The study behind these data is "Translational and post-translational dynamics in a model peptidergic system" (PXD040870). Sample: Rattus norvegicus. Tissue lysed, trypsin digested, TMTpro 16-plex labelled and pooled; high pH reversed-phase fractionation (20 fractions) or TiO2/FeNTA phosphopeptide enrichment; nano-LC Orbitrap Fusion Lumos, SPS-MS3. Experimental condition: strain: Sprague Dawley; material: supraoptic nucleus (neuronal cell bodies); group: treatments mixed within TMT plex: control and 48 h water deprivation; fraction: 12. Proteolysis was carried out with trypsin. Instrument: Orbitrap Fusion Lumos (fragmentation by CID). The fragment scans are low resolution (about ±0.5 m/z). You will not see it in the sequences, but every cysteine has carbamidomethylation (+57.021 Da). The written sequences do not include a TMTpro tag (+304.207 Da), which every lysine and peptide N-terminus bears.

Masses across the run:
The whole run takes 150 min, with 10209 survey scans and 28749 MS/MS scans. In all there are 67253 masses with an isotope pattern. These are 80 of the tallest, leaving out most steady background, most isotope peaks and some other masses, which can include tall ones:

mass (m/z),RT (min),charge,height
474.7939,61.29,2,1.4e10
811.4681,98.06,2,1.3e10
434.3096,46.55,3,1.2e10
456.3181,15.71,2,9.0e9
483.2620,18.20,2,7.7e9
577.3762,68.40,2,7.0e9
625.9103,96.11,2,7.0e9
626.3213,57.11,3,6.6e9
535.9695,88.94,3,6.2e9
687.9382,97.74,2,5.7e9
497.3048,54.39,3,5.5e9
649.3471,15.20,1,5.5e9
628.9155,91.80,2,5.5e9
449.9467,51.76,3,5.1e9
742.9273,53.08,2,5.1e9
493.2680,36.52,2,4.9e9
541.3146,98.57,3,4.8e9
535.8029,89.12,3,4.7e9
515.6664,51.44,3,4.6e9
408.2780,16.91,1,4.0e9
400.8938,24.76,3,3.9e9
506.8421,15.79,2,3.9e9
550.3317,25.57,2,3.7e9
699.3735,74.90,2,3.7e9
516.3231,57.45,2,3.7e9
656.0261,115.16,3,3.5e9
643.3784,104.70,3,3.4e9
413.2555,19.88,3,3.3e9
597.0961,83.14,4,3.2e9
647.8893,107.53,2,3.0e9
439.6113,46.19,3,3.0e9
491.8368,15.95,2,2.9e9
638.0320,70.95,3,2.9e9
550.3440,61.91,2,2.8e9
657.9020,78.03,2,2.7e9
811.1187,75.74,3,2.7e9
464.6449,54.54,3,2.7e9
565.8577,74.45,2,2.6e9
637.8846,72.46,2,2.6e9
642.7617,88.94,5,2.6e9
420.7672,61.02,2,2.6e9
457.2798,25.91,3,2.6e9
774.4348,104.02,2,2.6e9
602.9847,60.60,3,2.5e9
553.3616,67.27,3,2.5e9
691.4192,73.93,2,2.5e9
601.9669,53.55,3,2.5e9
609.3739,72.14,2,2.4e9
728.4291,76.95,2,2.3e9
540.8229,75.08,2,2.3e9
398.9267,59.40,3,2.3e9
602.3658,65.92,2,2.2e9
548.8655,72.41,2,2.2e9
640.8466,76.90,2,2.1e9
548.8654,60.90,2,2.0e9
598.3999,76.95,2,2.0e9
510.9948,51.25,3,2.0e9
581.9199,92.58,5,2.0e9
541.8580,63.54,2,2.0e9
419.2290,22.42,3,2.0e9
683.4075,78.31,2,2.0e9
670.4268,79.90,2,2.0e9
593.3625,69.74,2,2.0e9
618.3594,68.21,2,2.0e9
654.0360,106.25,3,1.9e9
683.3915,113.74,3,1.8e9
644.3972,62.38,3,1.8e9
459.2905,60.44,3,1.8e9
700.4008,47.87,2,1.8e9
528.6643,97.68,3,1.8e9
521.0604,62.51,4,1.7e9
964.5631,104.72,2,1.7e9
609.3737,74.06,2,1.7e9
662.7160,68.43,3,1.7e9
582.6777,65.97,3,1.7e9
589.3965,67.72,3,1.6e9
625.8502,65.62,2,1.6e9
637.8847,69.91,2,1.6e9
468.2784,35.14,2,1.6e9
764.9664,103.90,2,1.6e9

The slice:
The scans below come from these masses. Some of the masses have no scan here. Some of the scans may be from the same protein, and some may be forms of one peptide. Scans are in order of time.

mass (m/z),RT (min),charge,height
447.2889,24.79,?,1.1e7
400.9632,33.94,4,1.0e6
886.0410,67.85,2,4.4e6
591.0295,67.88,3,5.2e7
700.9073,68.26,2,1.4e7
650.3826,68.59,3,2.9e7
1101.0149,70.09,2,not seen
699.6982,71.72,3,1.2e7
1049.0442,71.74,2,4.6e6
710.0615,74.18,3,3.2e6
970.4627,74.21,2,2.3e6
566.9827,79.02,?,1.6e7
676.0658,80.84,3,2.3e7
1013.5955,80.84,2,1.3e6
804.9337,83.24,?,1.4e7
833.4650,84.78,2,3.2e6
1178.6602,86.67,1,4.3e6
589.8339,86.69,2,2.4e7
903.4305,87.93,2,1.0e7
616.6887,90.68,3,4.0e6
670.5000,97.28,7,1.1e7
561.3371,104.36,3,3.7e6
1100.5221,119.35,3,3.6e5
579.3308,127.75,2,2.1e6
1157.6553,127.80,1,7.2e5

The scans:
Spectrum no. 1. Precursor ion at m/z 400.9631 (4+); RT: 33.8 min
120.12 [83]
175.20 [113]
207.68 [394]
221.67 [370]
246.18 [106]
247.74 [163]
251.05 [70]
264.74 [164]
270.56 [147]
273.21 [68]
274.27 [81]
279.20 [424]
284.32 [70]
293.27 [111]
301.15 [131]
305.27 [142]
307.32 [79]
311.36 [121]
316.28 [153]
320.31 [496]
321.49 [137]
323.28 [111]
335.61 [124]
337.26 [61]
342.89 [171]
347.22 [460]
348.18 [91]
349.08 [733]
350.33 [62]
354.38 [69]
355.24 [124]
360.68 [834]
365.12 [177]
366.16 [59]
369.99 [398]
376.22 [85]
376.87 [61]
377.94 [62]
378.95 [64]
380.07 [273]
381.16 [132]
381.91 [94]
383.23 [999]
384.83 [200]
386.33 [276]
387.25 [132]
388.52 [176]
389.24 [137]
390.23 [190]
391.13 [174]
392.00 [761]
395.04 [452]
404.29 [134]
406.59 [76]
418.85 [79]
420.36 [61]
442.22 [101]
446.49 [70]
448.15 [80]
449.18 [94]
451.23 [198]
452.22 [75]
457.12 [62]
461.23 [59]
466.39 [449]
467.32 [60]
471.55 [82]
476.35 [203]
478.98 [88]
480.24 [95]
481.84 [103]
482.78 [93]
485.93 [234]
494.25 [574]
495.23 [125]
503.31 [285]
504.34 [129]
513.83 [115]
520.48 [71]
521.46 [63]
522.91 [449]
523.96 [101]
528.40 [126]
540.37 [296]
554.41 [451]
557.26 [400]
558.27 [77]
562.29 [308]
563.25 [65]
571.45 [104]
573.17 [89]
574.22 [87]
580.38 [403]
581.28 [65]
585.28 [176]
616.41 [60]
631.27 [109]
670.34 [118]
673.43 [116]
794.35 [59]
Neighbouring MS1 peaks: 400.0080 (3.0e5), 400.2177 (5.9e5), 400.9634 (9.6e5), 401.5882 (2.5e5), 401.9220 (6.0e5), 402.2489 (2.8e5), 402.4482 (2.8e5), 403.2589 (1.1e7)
Assigned peaks:
175.20: y1
246.18: y2
347.22: y3
494.25: y4
631.27: y5
316.28: y5^2
794.35: y6
466.39: y7^2
522.91: y8^2
349.08: y8^3
580.38: y9^2
442.22: b1
221.67: b1^2
557.26: b2
279.20: b2^2
670.34: b3
404.29: b4^2
485.93: b5^2
554.41: b6^2
369.99: b6^3
120.12: imm. F
495.23: y4 isotope
558.27: b2 isotope
Suggested sequence: HDLHYHFTAR
Confidence in the match: 0.99
Competing matches: none

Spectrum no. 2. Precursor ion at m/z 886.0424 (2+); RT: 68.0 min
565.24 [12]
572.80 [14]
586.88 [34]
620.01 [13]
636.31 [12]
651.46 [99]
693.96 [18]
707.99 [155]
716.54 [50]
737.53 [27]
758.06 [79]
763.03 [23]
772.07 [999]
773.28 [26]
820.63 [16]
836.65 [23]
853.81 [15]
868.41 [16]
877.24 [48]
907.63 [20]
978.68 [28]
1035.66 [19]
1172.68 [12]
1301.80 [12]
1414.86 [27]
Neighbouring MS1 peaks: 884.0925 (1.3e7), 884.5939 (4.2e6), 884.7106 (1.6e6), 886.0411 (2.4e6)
Assigned peaks:
737.53: b1
836.65: b2
907.63: b3
978.68: b4
1035.66: b5
586.88: b6^2
1301.80: b7
651.46: b7^2
1414.86: b8
707.99: b8^2
772.07: b9^2
763.03: b9-H2O^2
877.24: p-H2O^2
Suggested sequence: KVAAGHELQPL
Confidence in the match: 0.99
Competing matches: none

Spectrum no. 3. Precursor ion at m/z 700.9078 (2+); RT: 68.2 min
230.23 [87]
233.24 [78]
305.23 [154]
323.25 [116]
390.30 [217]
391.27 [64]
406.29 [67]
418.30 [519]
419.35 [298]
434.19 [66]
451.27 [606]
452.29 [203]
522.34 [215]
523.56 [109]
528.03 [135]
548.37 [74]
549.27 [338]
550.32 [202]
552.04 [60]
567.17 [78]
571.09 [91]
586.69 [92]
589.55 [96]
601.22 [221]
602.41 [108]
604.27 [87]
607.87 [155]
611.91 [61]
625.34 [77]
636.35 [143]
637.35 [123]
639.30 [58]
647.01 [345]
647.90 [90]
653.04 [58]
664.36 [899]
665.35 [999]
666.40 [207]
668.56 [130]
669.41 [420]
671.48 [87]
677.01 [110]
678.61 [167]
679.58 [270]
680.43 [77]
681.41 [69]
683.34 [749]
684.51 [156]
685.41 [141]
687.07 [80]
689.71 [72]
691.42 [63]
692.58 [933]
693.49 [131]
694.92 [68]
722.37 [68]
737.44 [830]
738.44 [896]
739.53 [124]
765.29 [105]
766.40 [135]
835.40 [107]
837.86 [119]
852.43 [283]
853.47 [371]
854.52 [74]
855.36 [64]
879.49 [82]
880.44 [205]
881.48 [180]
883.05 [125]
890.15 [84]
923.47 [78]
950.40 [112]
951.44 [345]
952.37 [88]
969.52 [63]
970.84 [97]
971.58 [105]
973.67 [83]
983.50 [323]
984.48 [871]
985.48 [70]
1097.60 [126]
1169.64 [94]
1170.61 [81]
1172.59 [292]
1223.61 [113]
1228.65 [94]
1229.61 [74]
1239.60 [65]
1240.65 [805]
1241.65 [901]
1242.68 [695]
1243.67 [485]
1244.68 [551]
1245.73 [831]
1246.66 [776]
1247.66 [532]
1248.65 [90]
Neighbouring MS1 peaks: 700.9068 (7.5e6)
Assigned peaks:
451.27: y1
522.34: y2
737.44: y4
852.43: y5
983.50: y6
418.30: b1
549.27: b2
664.36: b3
765.29: b4
879.49: b5
950.40: b6
434.19: y1-NH3
835.40: y5-NH3
390.30: a1
636.35: y3 or a3
452.29: y1 isotope
Suggested sequence: LMDTNAK
Confidence in the match: 0.98
Competing matches: none

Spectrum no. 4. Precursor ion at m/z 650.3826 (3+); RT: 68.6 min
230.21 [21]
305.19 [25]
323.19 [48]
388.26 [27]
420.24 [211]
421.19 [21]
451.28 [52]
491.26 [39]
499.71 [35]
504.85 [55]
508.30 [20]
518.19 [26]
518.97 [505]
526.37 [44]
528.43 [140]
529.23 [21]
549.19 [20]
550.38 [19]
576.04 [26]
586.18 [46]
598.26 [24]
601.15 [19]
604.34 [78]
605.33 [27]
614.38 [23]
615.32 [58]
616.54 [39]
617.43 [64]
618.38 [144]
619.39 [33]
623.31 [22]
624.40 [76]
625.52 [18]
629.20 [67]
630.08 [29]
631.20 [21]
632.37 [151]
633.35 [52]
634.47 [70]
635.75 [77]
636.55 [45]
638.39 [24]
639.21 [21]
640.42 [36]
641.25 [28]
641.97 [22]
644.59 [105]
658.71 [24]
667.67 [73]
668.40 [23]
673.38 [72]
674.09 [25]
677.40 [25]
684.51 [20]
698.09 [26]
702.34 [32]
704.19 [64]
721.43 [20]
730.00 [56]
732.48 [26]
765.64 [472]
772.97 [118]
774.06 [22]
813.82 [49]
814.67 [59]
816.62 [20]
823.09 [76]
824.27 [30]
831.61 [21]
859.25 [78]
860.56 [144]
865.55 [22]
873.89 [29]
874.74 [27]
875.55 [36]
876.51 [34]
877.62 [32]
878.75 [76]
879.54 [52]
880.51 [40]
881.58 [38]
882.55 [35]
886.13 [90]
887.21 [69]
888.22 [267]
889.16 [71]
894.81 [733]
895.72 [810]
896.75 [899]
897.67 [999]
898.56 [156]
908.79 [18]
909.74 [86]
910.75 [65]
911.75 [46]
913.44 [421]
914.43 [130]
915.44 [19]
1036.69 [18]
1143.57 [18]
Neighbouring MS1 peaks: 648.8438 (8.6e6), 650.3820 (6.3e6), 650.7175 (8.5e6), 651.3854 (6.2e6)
Assigned peaks:
518.19: y4
702.34: y6
913.44: y8
765.64: y11^2
420.24: b1
491.26: b2
604.34: b3
1036.69: b4
518.97: b4^2
772.97: b9^2
888.22: b11^2
644.59: p-H2O^3
421.19: b1 isotope
605.33: b3 isotope
914.43: y8 isotope
Suggested sequence: DALKPNSPLTER
Confidence in the match: 0.99
Competing matches: none

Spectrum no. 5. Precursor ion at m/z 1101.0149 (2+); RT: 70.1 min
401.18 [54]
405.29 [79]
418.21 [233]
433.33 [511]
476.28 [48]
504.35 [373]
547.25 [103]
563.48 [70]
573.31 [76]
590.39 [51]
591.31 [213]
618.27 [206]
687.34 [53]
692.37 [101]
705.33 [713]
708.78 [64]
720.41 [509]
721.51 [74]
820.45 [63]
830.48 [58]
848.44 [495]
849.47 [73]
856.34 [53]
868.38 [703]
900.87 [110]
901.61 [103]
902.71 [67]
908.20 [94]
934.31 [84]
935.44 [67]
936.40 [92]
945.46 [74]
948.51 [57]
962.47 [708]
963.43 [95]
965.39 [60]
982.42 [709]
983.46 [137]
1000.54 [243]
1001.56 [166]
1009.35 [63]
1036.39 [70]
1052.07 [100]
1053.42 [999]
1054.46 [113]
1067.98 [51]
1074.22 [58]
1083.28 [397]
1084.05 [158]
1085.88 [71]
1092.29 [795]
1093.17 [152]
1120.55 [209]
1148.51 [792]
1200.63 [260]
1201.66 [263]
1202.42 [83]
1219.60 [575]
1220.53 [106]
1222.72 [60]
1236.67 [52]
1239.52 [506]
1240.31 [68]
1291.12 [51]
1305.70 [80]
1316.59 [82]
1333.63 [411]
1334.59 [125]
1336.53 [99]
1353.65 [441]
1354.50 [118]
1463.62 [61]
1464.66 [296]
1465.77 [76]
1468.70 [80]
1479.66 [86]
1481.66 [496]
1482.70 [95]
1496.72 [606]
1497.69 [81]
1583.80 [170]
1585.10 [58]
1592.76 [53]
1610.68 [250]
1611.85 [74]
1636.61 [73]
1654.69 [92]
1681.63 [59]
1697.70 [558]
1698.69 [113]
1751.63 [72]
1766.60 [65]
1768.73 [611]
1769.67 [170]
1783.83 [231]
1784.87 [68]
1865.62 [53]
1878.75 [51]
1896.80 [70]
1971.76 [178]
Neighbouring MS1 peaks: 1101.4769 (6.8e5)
Assigned peaks:
418.21: y3
547.25: y4
618.27: y5
705.33: y6
868.38: y7
982.42: y8
1053.42: y9
1239.52: y10
1353.65: y11
1481.66: y12
1610.68: y13
1697.70: y14
1768.73: y15
433.33: b1
504.35: b2
591.31: b3
720.41: b4
848.44: b5
962.47: b6
1148.51: b7
1219.60: b8
1333.63: b9
1496.72: b10
1583.80: b11
1654.69: b12
1783.83: b13
401.18: y3-NH3
687.34: y6-H2O
965.39: y8-NH3
1036.39: y9-NH3
1336.53: y11-NH3
1463.62: y12-H2O
1464.66: y12-NH3
1592.76: y13-H2O
1751.63: y15-NH3
573.31: b3-H2O
830.48: b5-H2O
945.46: b6-NH3
1201.66: b8-H2O
1316.59: b9-NH3
1479.66: b10-NH3
405.29: a1
476.28: a2
563.48: a3
692.37: a4
820.45: a5
1120.55: a7
1305.70: a9
1468.70: a10
1092.29: p-H2O^2
721.51: b4 isotope
963.43: b6 isotope
983.46: y8 isotope
1054.46: y9 isotope
1220.53: b8 isotope
1334.59: b9 isotope
1354.50: y11 isotope
1465.77: y12-NH3 isotope
1482.70: y12 isotope
1497.69: b10 isotope
1611.85: y13 isotope
1698.69: y14 isotope
1769.67: y15 isotope
1784.87: b13 isotope
Suggested sequence: QASEQNWANYSAEQN(deam)R
Confidence in the match: 0.80
Competing matches: QASEQNWANYSAEQ(deam)NR (confidence 0.15)

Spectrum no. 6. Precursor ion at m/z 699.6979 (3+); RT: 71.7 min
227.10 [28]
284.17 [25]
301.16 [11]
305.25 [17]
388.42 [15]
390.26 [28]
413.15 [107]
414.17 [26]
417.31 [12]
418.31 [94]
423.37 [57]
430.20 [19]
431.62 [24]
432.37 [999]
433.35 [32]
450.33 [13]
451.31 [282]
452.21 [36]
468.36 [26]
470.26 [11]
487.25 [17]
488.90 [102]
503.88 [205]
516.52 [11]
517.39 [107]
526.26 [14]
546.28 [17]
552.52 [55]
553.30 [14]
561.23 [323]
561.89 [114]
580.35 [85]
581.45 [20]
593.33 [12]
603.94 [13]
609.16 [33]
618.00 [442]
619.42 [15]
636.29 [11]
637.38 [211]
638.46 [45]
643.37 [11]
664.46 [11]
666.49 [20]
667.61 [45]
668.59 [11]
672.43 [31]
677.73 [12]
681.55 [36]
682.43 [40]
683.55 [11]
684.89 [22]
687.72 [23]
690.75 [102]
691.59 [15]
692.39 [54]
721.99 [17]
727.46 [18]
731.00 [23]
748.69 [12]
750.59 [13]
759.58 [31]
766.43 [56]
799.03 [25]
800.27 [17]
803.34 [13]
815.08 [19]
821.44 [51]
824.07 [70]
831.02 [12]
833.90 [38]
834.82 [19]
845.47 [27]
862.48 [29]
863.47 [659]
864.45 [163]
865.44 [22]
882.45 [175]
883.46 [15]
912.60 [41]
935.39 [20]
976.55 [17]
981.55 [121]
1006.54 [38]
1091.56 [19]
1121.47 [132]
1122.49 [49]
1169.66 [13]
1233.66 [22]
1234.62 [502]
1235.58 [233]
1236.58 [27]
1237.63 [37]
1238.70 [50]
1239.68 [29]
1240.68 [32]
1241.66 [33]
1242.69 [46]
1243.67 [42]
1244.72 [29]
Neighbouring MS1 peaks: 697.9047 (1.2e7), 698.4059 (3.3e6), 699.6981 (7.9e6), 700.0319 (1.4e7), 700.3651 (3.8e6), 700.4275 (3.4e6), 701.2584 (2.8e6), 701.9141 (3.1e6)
Assigned peaks:
451.31: y1
580.35: y2
637.38: y3
766.43: y4
863.47: y5
432.37: y5^2
976.55: y6
488.90: y6^2
1091.56: y7
692.39: b3
821.44: b4
935.39: b5
1006.54: b6
503.88: b6^2
1121.47: b7
561.23: b7^2
1234.62: b8
618.00: b8^2
666.49: b9^2
731.00: b10^2
845.47: y5-H2O
452.21: y1 isotope
581.45: y2 isotope
638.46: y3 isotope
864.45: y5 isotope
1122.49: b7 isotope
1235.58: b8 isotope
Suggested sequence: QCVENADLPEGEK
Confidence in the match: 0.99
Competing matches: none

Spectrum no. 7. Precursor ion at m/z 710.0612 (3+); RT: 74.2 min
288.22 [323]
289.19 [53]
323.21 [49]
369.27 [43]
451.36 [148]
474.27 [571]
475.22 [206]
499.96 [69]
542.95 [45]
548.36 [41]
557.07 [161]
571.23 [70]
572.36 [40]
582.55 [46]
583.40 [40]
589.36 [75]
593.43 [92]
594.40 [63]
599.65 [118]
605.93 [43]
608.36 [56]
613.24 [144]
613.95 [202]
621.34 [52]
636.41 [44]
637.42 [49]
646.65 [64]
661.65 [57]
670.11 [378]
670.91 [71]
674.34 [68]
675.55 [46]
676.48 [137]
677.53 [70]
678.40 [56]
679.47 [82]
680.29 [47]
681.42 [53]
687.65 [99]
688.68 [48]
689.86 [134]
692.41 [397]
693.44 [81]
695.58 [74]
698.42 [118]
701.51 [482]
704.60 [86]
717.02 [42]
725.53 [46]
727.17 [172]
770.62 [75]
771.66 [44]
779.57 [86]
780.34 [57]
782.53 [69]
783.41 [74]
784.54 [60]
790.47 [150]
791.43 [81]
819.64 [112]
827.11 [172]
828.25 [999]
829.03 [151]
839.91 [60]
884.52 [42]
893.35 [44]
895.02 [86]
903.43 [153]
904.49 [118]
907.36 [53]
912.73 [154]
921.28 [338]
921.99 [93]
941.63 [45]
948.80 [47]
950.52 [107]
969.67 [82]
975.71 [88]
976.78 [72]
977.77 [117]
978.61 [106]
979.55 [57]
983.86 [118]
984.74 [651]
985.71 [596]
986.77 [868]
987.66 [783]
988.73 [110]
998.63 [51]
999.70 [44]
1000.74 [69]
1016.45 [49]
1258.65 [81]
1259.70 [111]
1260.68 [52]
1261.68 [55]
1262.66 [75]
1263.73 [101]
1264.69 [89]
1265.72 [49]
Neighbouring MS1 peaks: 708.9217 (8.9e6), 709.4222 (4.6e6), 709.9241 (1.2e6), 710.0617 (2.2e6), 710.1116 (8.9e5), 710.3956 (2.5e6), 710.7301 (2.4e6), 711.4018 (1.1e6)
Assigned peaks:
288.22: y2
474.27: y4
589.36: y5
676.48: y6
790.47: y7
903.43: y8
369.27: b1^2
998.63: b3
670.11: b6^2
727.17: b7^2
770.62: b8^2
828.25: b9^2
921.28: b11^2
977.77: b12^2
557.07: b4^2 or y10-H2O^2
475.22: y4 isotope
677.53: y6 isotope
791.43: y7 isotope
Suggested sequence: KCTNILNSN(deam)GELR
Confidence in the match: 0.95
Competing matches: none

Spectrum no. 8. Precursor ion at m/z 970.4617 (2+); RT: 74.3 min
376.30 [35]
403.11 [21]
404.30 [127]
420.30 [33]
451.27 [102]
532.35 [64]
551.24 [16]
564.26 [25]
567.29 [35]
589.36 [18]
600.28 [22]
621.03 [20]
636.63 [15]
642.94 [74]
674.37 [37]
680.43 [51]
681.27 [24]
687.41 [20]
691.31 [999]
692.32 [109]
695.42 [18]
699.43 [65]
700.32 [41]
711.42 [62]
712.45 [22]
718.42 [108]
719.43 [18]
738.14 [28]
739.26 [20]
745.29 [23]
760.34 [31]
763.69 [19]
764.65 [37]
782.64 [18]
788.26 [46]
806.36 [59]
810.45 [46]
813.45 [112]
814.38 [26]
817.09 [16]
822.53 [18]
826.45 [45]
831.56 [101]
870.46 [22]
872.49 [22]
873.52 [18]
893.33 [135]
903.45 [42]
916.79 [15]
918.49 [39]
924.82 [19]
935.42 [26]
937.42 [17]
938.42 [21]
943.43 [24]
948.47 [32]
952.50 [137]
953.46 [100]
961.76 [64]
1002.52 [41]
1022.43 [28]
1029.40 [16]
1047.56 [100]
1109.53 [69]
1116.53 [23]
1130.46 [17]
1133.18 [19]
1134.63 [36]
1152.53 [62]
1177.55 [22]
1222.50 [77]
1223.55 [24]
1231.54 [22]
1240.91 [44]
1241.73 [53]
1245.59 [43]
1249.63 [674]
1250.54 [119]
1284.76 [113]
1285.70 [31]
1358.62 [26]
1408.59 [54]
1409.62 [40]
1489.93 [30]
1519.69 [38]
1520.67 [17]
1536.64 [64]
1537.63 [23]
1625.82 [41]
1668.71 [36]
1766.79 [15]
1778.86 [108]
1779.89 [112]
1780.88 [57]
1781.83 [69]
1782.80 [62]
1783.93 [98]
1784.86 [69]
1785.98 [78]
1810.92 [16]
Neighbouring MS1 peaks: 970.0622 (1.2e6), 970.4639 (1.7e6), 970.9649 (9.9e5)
Assigned peaks:
403.11: y3
691.31: y6
806.36: y7
893.33: y8
1022.43: y9
1109.53: y10
1222.50: y11
1408.59: y13
1536.64: y14
404.30: b1
532.35: b2
589.36: b3
718.42: b4
831.56: b5
918.49: b6
1047.56: b7
1134.63: b8
1249.63: b9
1409.62: b10
1668.71: b13
674.37: y6-NH3
813.45: b5-H2O
1116.53: b8-H2O
1231.54: b9-H2O
376.30: a1
692.32: y6 isotope
719.43: b4 isotope
1223.55: y11 isotope
1250.54: b9 isotope
Suggested sequence: VQGELSESN(deam)CGAMPR
Confidence in the match: 0.99
Competing matches: none

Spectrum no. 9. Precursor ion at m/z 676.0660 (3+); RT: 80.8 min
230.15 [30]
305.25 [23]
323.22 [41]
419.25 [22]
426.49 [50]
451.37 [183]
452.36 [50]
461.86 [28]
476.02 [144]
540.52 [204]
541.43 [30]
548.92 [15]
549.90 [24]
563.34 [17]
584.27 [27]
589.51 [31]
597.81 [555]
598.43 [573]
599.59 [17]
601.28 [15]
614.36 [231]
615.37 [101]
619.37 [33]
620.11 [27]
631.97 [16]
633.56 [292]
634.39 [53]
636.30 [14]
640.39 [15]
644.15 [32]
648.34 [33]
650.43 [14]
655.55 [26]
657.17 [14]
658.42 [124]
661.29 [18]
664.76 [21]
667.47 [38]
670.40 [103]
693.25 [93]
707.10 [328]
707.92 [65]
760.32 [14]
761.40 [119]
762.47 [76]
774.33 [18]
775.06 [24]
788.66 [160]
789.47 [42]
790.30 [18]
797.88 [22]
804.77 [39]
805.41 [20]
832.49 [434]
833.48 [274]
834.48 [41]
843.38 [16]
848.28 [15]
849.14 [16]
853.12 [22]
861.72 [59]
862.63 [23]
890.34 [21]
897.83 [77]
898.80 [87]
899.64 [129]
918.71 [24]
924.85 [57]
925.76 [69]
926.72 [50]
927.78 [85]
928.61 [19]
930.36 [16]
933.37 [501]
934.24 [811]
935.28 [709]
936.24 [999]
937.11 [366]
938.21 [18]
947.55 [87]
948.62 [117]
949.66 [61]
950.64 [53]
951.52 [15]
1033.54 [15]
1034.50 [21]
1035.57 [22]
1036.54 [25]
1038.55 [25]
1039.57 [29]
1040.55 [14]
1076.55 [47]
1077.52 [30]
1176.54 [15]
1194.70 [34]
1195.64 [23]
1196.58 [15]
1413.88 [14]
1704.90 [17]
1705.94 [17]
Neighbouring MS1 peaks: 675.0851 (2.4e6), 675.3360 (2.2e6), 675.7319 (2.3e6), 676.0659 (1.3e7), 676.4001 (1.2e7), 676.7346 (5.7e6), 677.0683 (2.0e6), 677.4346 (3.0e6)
Assigned peaks:
451.37: y1
614.36: y2
761.40: y3
832.49: y4
947.55: y5
1076.55: y6
419.25: b1
426.49: b2^2
950.64: b3
476.02: b3^2
540.52: b4^2
1194.70: b5
597.81: b5^2
633.56: b6^2
707.10: b7^2
788.66: b8^2
670.40: p-H2O^3
452.36: y1 isotope
615.37: y2 isotope
762.47: y3 isotope
833.48: y4 isotope
951.52: b3 isotope
1077.52: y6 isotope
1195.64: b5 isotope
Suggested sequence: NKVEDAFYK
Confidence in the match: 0.99
Competing matches: none

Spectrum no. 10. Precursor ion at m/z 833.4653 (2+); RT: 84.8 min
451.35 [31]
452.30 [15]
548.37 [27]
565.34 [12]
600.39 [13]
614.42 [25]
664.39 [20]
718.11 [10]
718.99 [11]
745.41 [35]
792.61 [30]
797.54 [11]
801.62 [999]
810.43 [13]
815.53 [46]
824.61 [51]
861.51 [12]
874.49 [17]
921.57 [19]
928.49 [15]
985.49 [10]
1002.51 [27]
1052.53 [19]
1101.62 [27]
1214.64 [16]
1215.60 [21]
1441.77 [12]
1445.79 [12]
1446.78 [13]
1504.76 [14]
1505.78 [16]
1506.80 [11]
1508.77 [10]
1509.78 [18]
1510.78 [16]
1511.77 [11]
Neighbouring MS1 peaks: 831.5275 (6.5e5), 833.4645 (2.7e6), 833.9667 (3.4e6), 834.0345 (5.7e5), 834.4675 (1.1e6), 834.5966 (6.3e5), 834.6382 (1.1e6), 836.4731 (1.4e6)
Assigned peaks:
451.35: y1
614.42: y2
745.41: y3
1002.51: y5
1101.62: y6
664.39: b3
792.61: b4
1052.53: b6
1215.60: b7
548.37: b2-NH3
824.61: p-H2O^2
Suggested sequence: M(ox)IVQEMYK
Confidence in the match: 0.99
Competing matches: none

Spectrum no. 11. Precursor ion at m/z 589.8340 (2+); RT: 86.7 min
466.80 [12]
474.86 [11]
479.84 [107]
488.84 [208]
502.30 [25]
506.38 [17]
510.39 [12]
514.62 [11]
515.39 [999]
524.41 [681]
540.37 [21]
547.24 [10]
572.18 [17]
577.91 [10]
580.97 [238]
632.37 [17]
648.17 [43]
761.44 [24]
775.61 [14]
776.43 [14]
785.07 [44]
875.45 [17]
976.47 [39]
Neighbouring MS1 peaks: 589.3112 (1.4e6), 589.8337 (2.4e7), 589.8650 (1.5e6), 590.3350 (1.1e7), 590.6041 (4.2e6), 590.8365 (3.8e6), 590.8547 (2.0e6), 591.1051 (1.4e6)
Assigned peaks:
761.44: b4
875.45: b5
976.47: b6
515.39: b2-H2O
580.97: p-H2O^2
Suggested sequence: VEVENTAL
Confidence in the match: 0.99
Competing matches: none

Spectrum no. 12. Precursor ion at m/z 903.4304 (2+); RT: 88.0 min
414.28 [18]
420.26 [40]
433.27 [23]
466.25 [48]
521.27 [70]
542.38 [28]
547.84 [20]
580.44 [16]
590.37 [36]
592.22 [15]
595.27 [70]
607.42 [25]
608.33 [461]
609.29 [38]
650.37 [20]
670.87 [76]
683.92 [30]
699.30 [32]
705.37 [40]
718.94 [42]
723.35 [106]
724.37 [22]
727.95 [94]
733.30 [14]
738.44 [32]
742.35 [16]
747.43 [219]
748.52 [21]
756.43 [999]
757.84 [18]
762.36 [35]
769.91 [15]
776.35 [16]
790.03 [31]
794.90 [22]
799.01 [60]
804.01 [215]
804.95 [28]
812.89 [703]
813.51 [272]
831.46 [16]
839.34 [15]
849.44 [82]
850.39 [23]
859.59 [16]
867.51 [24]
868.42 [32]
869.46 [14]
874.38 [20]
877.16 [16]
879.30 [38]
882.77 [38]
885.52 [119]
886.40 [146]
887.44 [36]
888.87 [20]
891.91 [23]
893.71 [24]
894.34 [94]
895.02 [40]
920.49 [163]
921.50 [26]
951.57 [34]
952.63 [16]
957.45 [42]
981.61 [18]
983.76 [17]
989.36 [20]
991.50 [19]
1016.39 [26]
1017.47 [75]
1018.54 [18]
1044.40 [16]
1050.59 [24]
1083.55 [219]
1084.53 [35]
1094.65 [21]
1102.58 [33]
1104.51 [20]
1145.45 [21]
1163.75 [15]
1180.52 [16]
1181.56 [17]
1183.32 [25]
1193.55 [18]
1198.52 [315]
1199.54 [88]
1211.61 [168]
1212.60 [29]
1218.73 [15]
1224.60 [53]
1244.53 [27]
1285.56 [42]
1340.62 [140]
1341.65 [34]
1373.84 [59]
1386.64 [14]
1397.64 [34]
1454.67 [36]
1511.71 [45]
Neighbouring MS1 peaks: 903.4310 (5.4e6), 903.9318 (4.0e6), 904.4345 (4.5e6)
Assigned peaks:
466.25: y5
595.27: y6
723.35: y7
886.40: y8
957.45: y9
1198.52: y12
1285.56: y13
420.26: b1
521.27: b2
608.33: b3
762.36: b5
849.44: b6
920.49: b7
1083.55: b8
1211.61: b9
1340.62: b10
1397.64: b11
1454.67: b12
1511.71: b13
868.42: y8-H2O
590.37: b3-H2O
894.34: p-H2O^2
609.29: b3 isotope
724.37: y7 isotope
850.39: b6 isotope
887.44: y8 isotope
921.50: b7 isotope
1199.54: y12 isotope
1212.60: b9 isotope
1341.65: b10 isotope
Suggested sequence: DTSPGSAYQEGGGLY
Confidence in the match: 0.99
Competing matches: none

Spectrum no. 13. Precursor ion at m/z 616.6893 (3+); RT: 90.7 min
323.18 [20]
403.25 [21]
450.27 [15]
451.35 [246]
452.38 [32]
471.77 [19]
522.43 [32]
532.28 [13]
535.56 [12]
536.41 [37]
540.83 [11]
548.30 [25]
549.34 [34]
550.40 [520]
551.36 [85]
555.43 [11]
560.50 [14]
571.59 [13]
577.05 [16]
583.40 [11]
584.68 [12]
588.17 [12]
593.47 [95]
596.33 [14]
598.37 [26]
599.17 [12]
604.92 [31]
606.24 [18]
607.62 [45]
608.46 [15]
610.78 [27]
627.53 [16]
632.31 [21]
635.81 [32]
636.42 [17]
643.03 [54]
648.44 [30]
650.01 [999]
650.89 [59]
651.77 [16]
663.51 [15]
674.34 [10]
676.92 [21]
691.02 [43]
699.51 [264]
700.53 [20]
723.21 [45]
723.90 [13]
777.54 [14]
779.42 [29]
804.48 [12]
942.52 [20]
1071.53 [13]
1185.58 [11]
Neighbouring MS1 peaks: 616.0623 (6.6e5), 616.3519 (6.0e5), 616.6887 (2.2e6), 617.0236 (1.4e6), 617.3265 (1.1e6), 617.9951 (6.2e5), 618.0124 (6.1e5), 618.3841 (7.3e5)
Assigned peaks:
451.35: y1
550.40: y2
632.31: b3
779.42: b4
942.52: b5
536.41: b6^2
593.47: b7^2
650.01: b8^2
699.51: b9^2 or y9-H2O^2
610.78: p-H2O^3
452.38: y1 isotope
551.36: y2 isotope
Suggested sequence: QAQFYENIVK
Confidence in the match: 0.99
Competing matches: none

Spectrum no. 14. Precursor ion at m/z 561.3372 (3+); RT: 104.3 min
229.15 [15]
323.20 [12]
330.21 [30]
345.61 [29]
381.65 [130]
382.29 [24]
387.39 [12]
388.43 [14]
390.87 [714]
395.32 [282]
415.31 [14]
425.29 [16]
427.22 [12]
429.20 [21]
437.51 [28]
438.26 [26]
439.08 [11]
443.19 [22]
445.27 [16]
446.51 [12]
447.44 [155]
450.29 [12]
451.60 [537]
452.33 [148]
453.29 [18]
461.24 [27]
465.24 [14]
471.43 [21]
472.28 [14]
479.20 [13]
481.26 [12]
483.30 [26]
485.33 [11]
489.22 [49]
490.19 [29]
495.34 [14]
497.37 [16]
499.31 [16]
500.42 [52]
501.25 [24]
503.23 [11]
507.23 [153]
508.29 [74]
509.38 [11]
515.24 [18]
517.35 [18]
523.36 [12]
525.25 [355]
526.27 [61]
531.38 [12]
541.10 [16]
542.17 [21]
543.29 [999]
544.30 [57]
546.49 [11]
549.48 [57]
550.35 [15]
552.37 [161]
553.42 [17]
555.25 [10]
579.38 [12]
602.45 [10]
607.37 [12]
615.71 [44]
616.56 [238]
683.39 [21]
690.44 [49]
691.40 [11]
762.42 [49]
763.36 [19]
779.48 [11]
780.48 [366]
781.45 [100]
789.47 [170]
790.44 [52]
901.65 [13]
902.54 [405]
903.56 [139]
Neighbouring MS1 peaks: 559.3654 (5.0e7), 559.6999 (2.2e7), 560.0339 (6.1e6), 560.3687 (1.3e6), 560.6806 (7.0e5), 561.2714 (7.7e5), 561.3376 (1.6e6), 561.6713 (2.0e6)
Assigned peaks:
552.37: y2
683.39: y3
780.48: y4
390.87: y4^2
447.44: y5^2
690.44: b3
789.47: b4
395.32: b4^2
902.54: b5
451.60: b5^2
500.42: b6^2
616.56: b8^2
762.42: y4-H2O
381.65: y4-H2O^2
438.26: y5-H2O^2
553.42: y2 isotope
691.40: b3 isotope
763.36: y4-H2O isotope
781.45: y4 isotope
790.44: b4 isotope
903.56: b5 isotope
Suggested sequence: WQAVLPMTK
Confidence in the match: 0.99
Competing matches: none

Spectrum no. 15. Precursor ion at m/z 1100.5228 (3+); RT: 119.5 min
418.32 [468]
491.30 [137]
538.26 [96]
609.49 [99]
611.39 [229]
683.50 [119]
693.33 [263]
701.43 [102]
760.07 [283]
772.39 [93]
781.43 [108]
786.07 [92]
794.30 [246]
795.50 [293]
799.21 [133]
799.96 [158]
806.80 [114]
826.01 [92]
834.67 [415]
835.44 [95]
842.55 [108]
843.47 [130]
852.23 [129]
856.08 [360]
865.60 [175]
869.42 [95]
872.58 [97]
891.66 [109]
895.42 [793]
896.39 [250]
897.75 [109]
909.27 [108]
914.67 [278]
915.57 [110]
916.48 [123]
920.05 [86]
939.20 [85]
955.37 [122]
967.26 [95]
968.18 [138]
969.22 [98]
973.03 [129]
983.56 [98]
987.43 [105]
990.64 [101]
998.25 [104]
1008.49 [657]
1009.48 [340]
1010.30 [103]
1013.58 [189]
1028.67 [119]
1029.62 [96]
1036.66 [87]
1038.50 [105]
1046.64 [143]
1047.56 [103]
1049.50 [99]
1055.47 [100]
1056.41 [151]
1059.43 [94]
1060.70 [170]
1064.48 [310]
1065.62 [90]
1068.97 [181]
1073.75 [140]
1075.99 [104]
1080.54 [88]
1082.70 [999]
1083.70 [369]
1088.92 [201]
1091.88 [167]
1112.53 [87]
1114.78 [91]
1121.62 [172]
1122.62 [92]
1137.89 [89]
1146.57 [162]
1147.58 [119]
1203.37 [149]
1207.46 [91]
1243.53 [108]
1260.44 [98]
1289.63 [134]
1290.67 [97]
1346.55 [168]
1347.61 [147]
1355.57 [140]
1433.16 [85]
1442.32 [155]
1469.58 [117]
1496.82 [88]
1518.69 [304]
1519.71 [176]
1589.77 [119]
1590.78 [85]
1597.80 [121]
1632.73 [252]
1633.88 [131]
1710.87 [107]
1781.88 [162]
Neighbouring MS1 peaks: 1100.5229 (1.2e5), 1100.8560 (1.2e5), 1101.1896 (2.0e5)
Assigned peaks:
491.30: y5
693.33: y7
794.30: y8
895.42: y9
1008.49: y10
1121.62: y11
1289.63: y13
1518.69: y16
760.07: y16^2
1589.77: y17
795.50: y17^2
852.23: y18^2
973.03: y20^2
418.32: b1
701.43: b4
983.56: b6
1112.53: b7
1355.57: b9
1597.80: b11
1710.87: b12
856.08: b12^2
1781.88: b13
920.05: b14^2
1146.57: b19^2
1203.37: b20^2
683.50: b4-H2O
896.39: y9 isotope
1009.48: y10 isotope
1122.62: y11 isotope
1290.67: y13 isotope
1519.71: y16 isotope
1590.78: y17 isotope
Suggested sequence: LPSVS(ph)DENENQLAGDGPALLTTSDGAMGR
Confidence in the match: 0.60
Competing matches: LPS(ph)VSDENENQLAGDGPALLTTSDGAMGR (confidence 0.35)

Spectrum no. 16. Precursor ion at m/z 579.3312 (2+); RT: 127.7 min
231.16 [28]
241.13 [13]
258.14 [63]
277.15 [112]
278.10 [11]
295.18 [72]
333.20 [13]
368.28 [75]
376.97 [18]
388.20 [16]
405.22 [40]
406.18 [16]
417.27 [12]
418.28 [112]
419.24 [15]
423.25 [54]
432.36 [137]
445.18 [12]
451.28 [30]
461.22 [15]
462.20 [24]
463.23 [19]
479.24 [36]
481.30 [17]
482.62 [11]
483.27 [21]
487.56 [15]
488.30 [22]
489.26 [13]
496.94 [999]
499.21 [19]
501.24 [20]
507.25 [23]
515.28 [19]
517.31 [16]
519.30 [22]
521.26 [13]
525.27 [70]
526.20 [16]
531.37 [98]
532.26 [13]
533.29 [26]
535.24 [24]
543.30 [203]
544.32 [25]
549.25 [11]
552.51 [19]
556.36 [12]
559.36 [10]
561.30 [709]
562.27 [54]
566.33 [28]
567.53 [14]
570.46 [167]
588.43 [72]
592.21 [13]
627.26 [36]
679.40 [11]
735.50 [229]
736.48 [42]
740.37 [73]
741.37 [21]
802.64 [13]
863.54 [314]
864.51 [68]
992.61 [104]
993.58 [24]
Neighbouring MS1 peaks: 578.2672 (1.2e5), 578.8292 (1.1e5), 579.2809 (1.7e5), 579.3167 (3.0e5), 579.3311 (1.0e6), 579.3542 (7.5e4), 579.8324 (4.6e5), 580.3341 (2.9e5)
Assigned peaks:
295.18: y2
423.25: y3
627.26: y5
740.37: y6
418.28: b1
531.37: b2
588.43: b3
735.50: b4
863.54: b5
992.61: b6
277.15: y2-H2O
405.22: y3-H2O
419.24: b1 isotope
532.26: b2 isotope
736.48: b4 isotope
741.37: y6 isotope
864.51: b5 isotope
993.58: b6 isotope
Suggested sequence: LLGFQEF
Confidence in the match: 0.99
Competing matches: none

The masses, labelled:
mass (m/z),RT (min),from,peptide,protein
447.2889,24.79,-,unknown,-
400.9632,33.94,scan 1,HDLHYHFTAR,Cntnap1
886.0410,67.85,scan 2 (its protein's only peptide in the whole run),KVAAGHELQPL,Gja1 (rests on one peptide)
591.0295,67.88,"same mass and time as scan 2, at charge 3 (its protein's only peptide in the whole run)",KVAAGHELQPL,Gja1 (rests on one peptide)
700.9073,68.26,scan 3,LMDTNAK,Mtor
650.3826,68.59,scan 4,DALKPNSPLTER,Ttc38
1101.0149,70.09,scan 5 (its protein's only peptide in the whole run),QASEQNWANYSAEQN(deam)R (site uncertain),Gja1 (rests on one peptide)
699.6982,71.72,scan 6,QCVENADLPEGEK,Psmd1
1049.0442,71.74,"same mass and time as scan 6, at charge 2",QCVENADLPEGEK,Psmd1
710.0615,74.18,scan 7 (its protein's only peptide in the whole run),KCTNILNSN(deam)GELR,Atp2b3 (rests on one peptide)
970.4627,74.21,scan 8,VQGELSESN(deam)CGAMPR,Cntnap1
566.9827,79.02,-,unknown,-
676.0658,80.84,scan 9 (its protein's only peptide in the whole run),NKVEDAFYK,Mtres1 (rests on one peptide)
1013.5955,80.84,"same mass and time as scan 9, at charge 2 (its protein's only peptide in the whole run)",NKVEDAFYK,Mtres1 (rests on one peptide)
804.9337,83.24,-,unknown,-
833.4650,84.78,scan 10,M(ox)IVQEMYK,Nckipsd
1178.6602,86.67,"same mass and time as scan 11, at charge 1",VEVENTAL,Rlbp1
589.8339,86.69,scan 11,VEVENTAL,Rlbp1
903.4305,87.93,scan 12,DTSPGSAYQEGGGLY,Psmd1
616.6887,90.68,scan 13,QAQFYENIVK,Dock1
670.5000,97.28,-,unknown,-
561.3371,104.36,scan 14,WQAVLPMTK,Ttc38
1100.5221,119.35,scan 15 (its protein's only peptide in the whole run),LPSVS(ph)DENENQLAGDGPALLTTSDGAMGR (site uncertain),Cnst (rests on one peptide)
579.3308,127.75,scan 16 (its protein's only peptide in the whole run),LLGFQEF,Exog (rests on one peptide)
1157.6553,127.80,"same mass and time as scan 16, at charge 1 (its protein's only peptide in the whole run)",LLGFQEF,Exog (rests on one peptide)

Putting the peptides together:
- Scans 1 and 8: 2 peptides of Contactin-associated protein 1 (Cntnap1, P97846). These scans cover residues 136-145 and 1242-1256 of its 1381 residues.
- Scans 2 and 5: 2 peptides of Gap junction alpha-1 protein (Gja1, P08050). These scans cover residues 304-319 and 346-356 of its 382 residues.
- Scans 4 and 14: 2 peptides of Tetratricopeptide repeat protein 38 (Ttc38, D4ACL2). These scans cover residues 356-364 and 489-500 of its 512 residues.
- Scans 6 and 12: 2 peptides of 26S proteasome non-ATPase regulatory subunit 1 (Psmd1, O88761). These scans cover residues 111-123 and 430-444 of its 953 residues.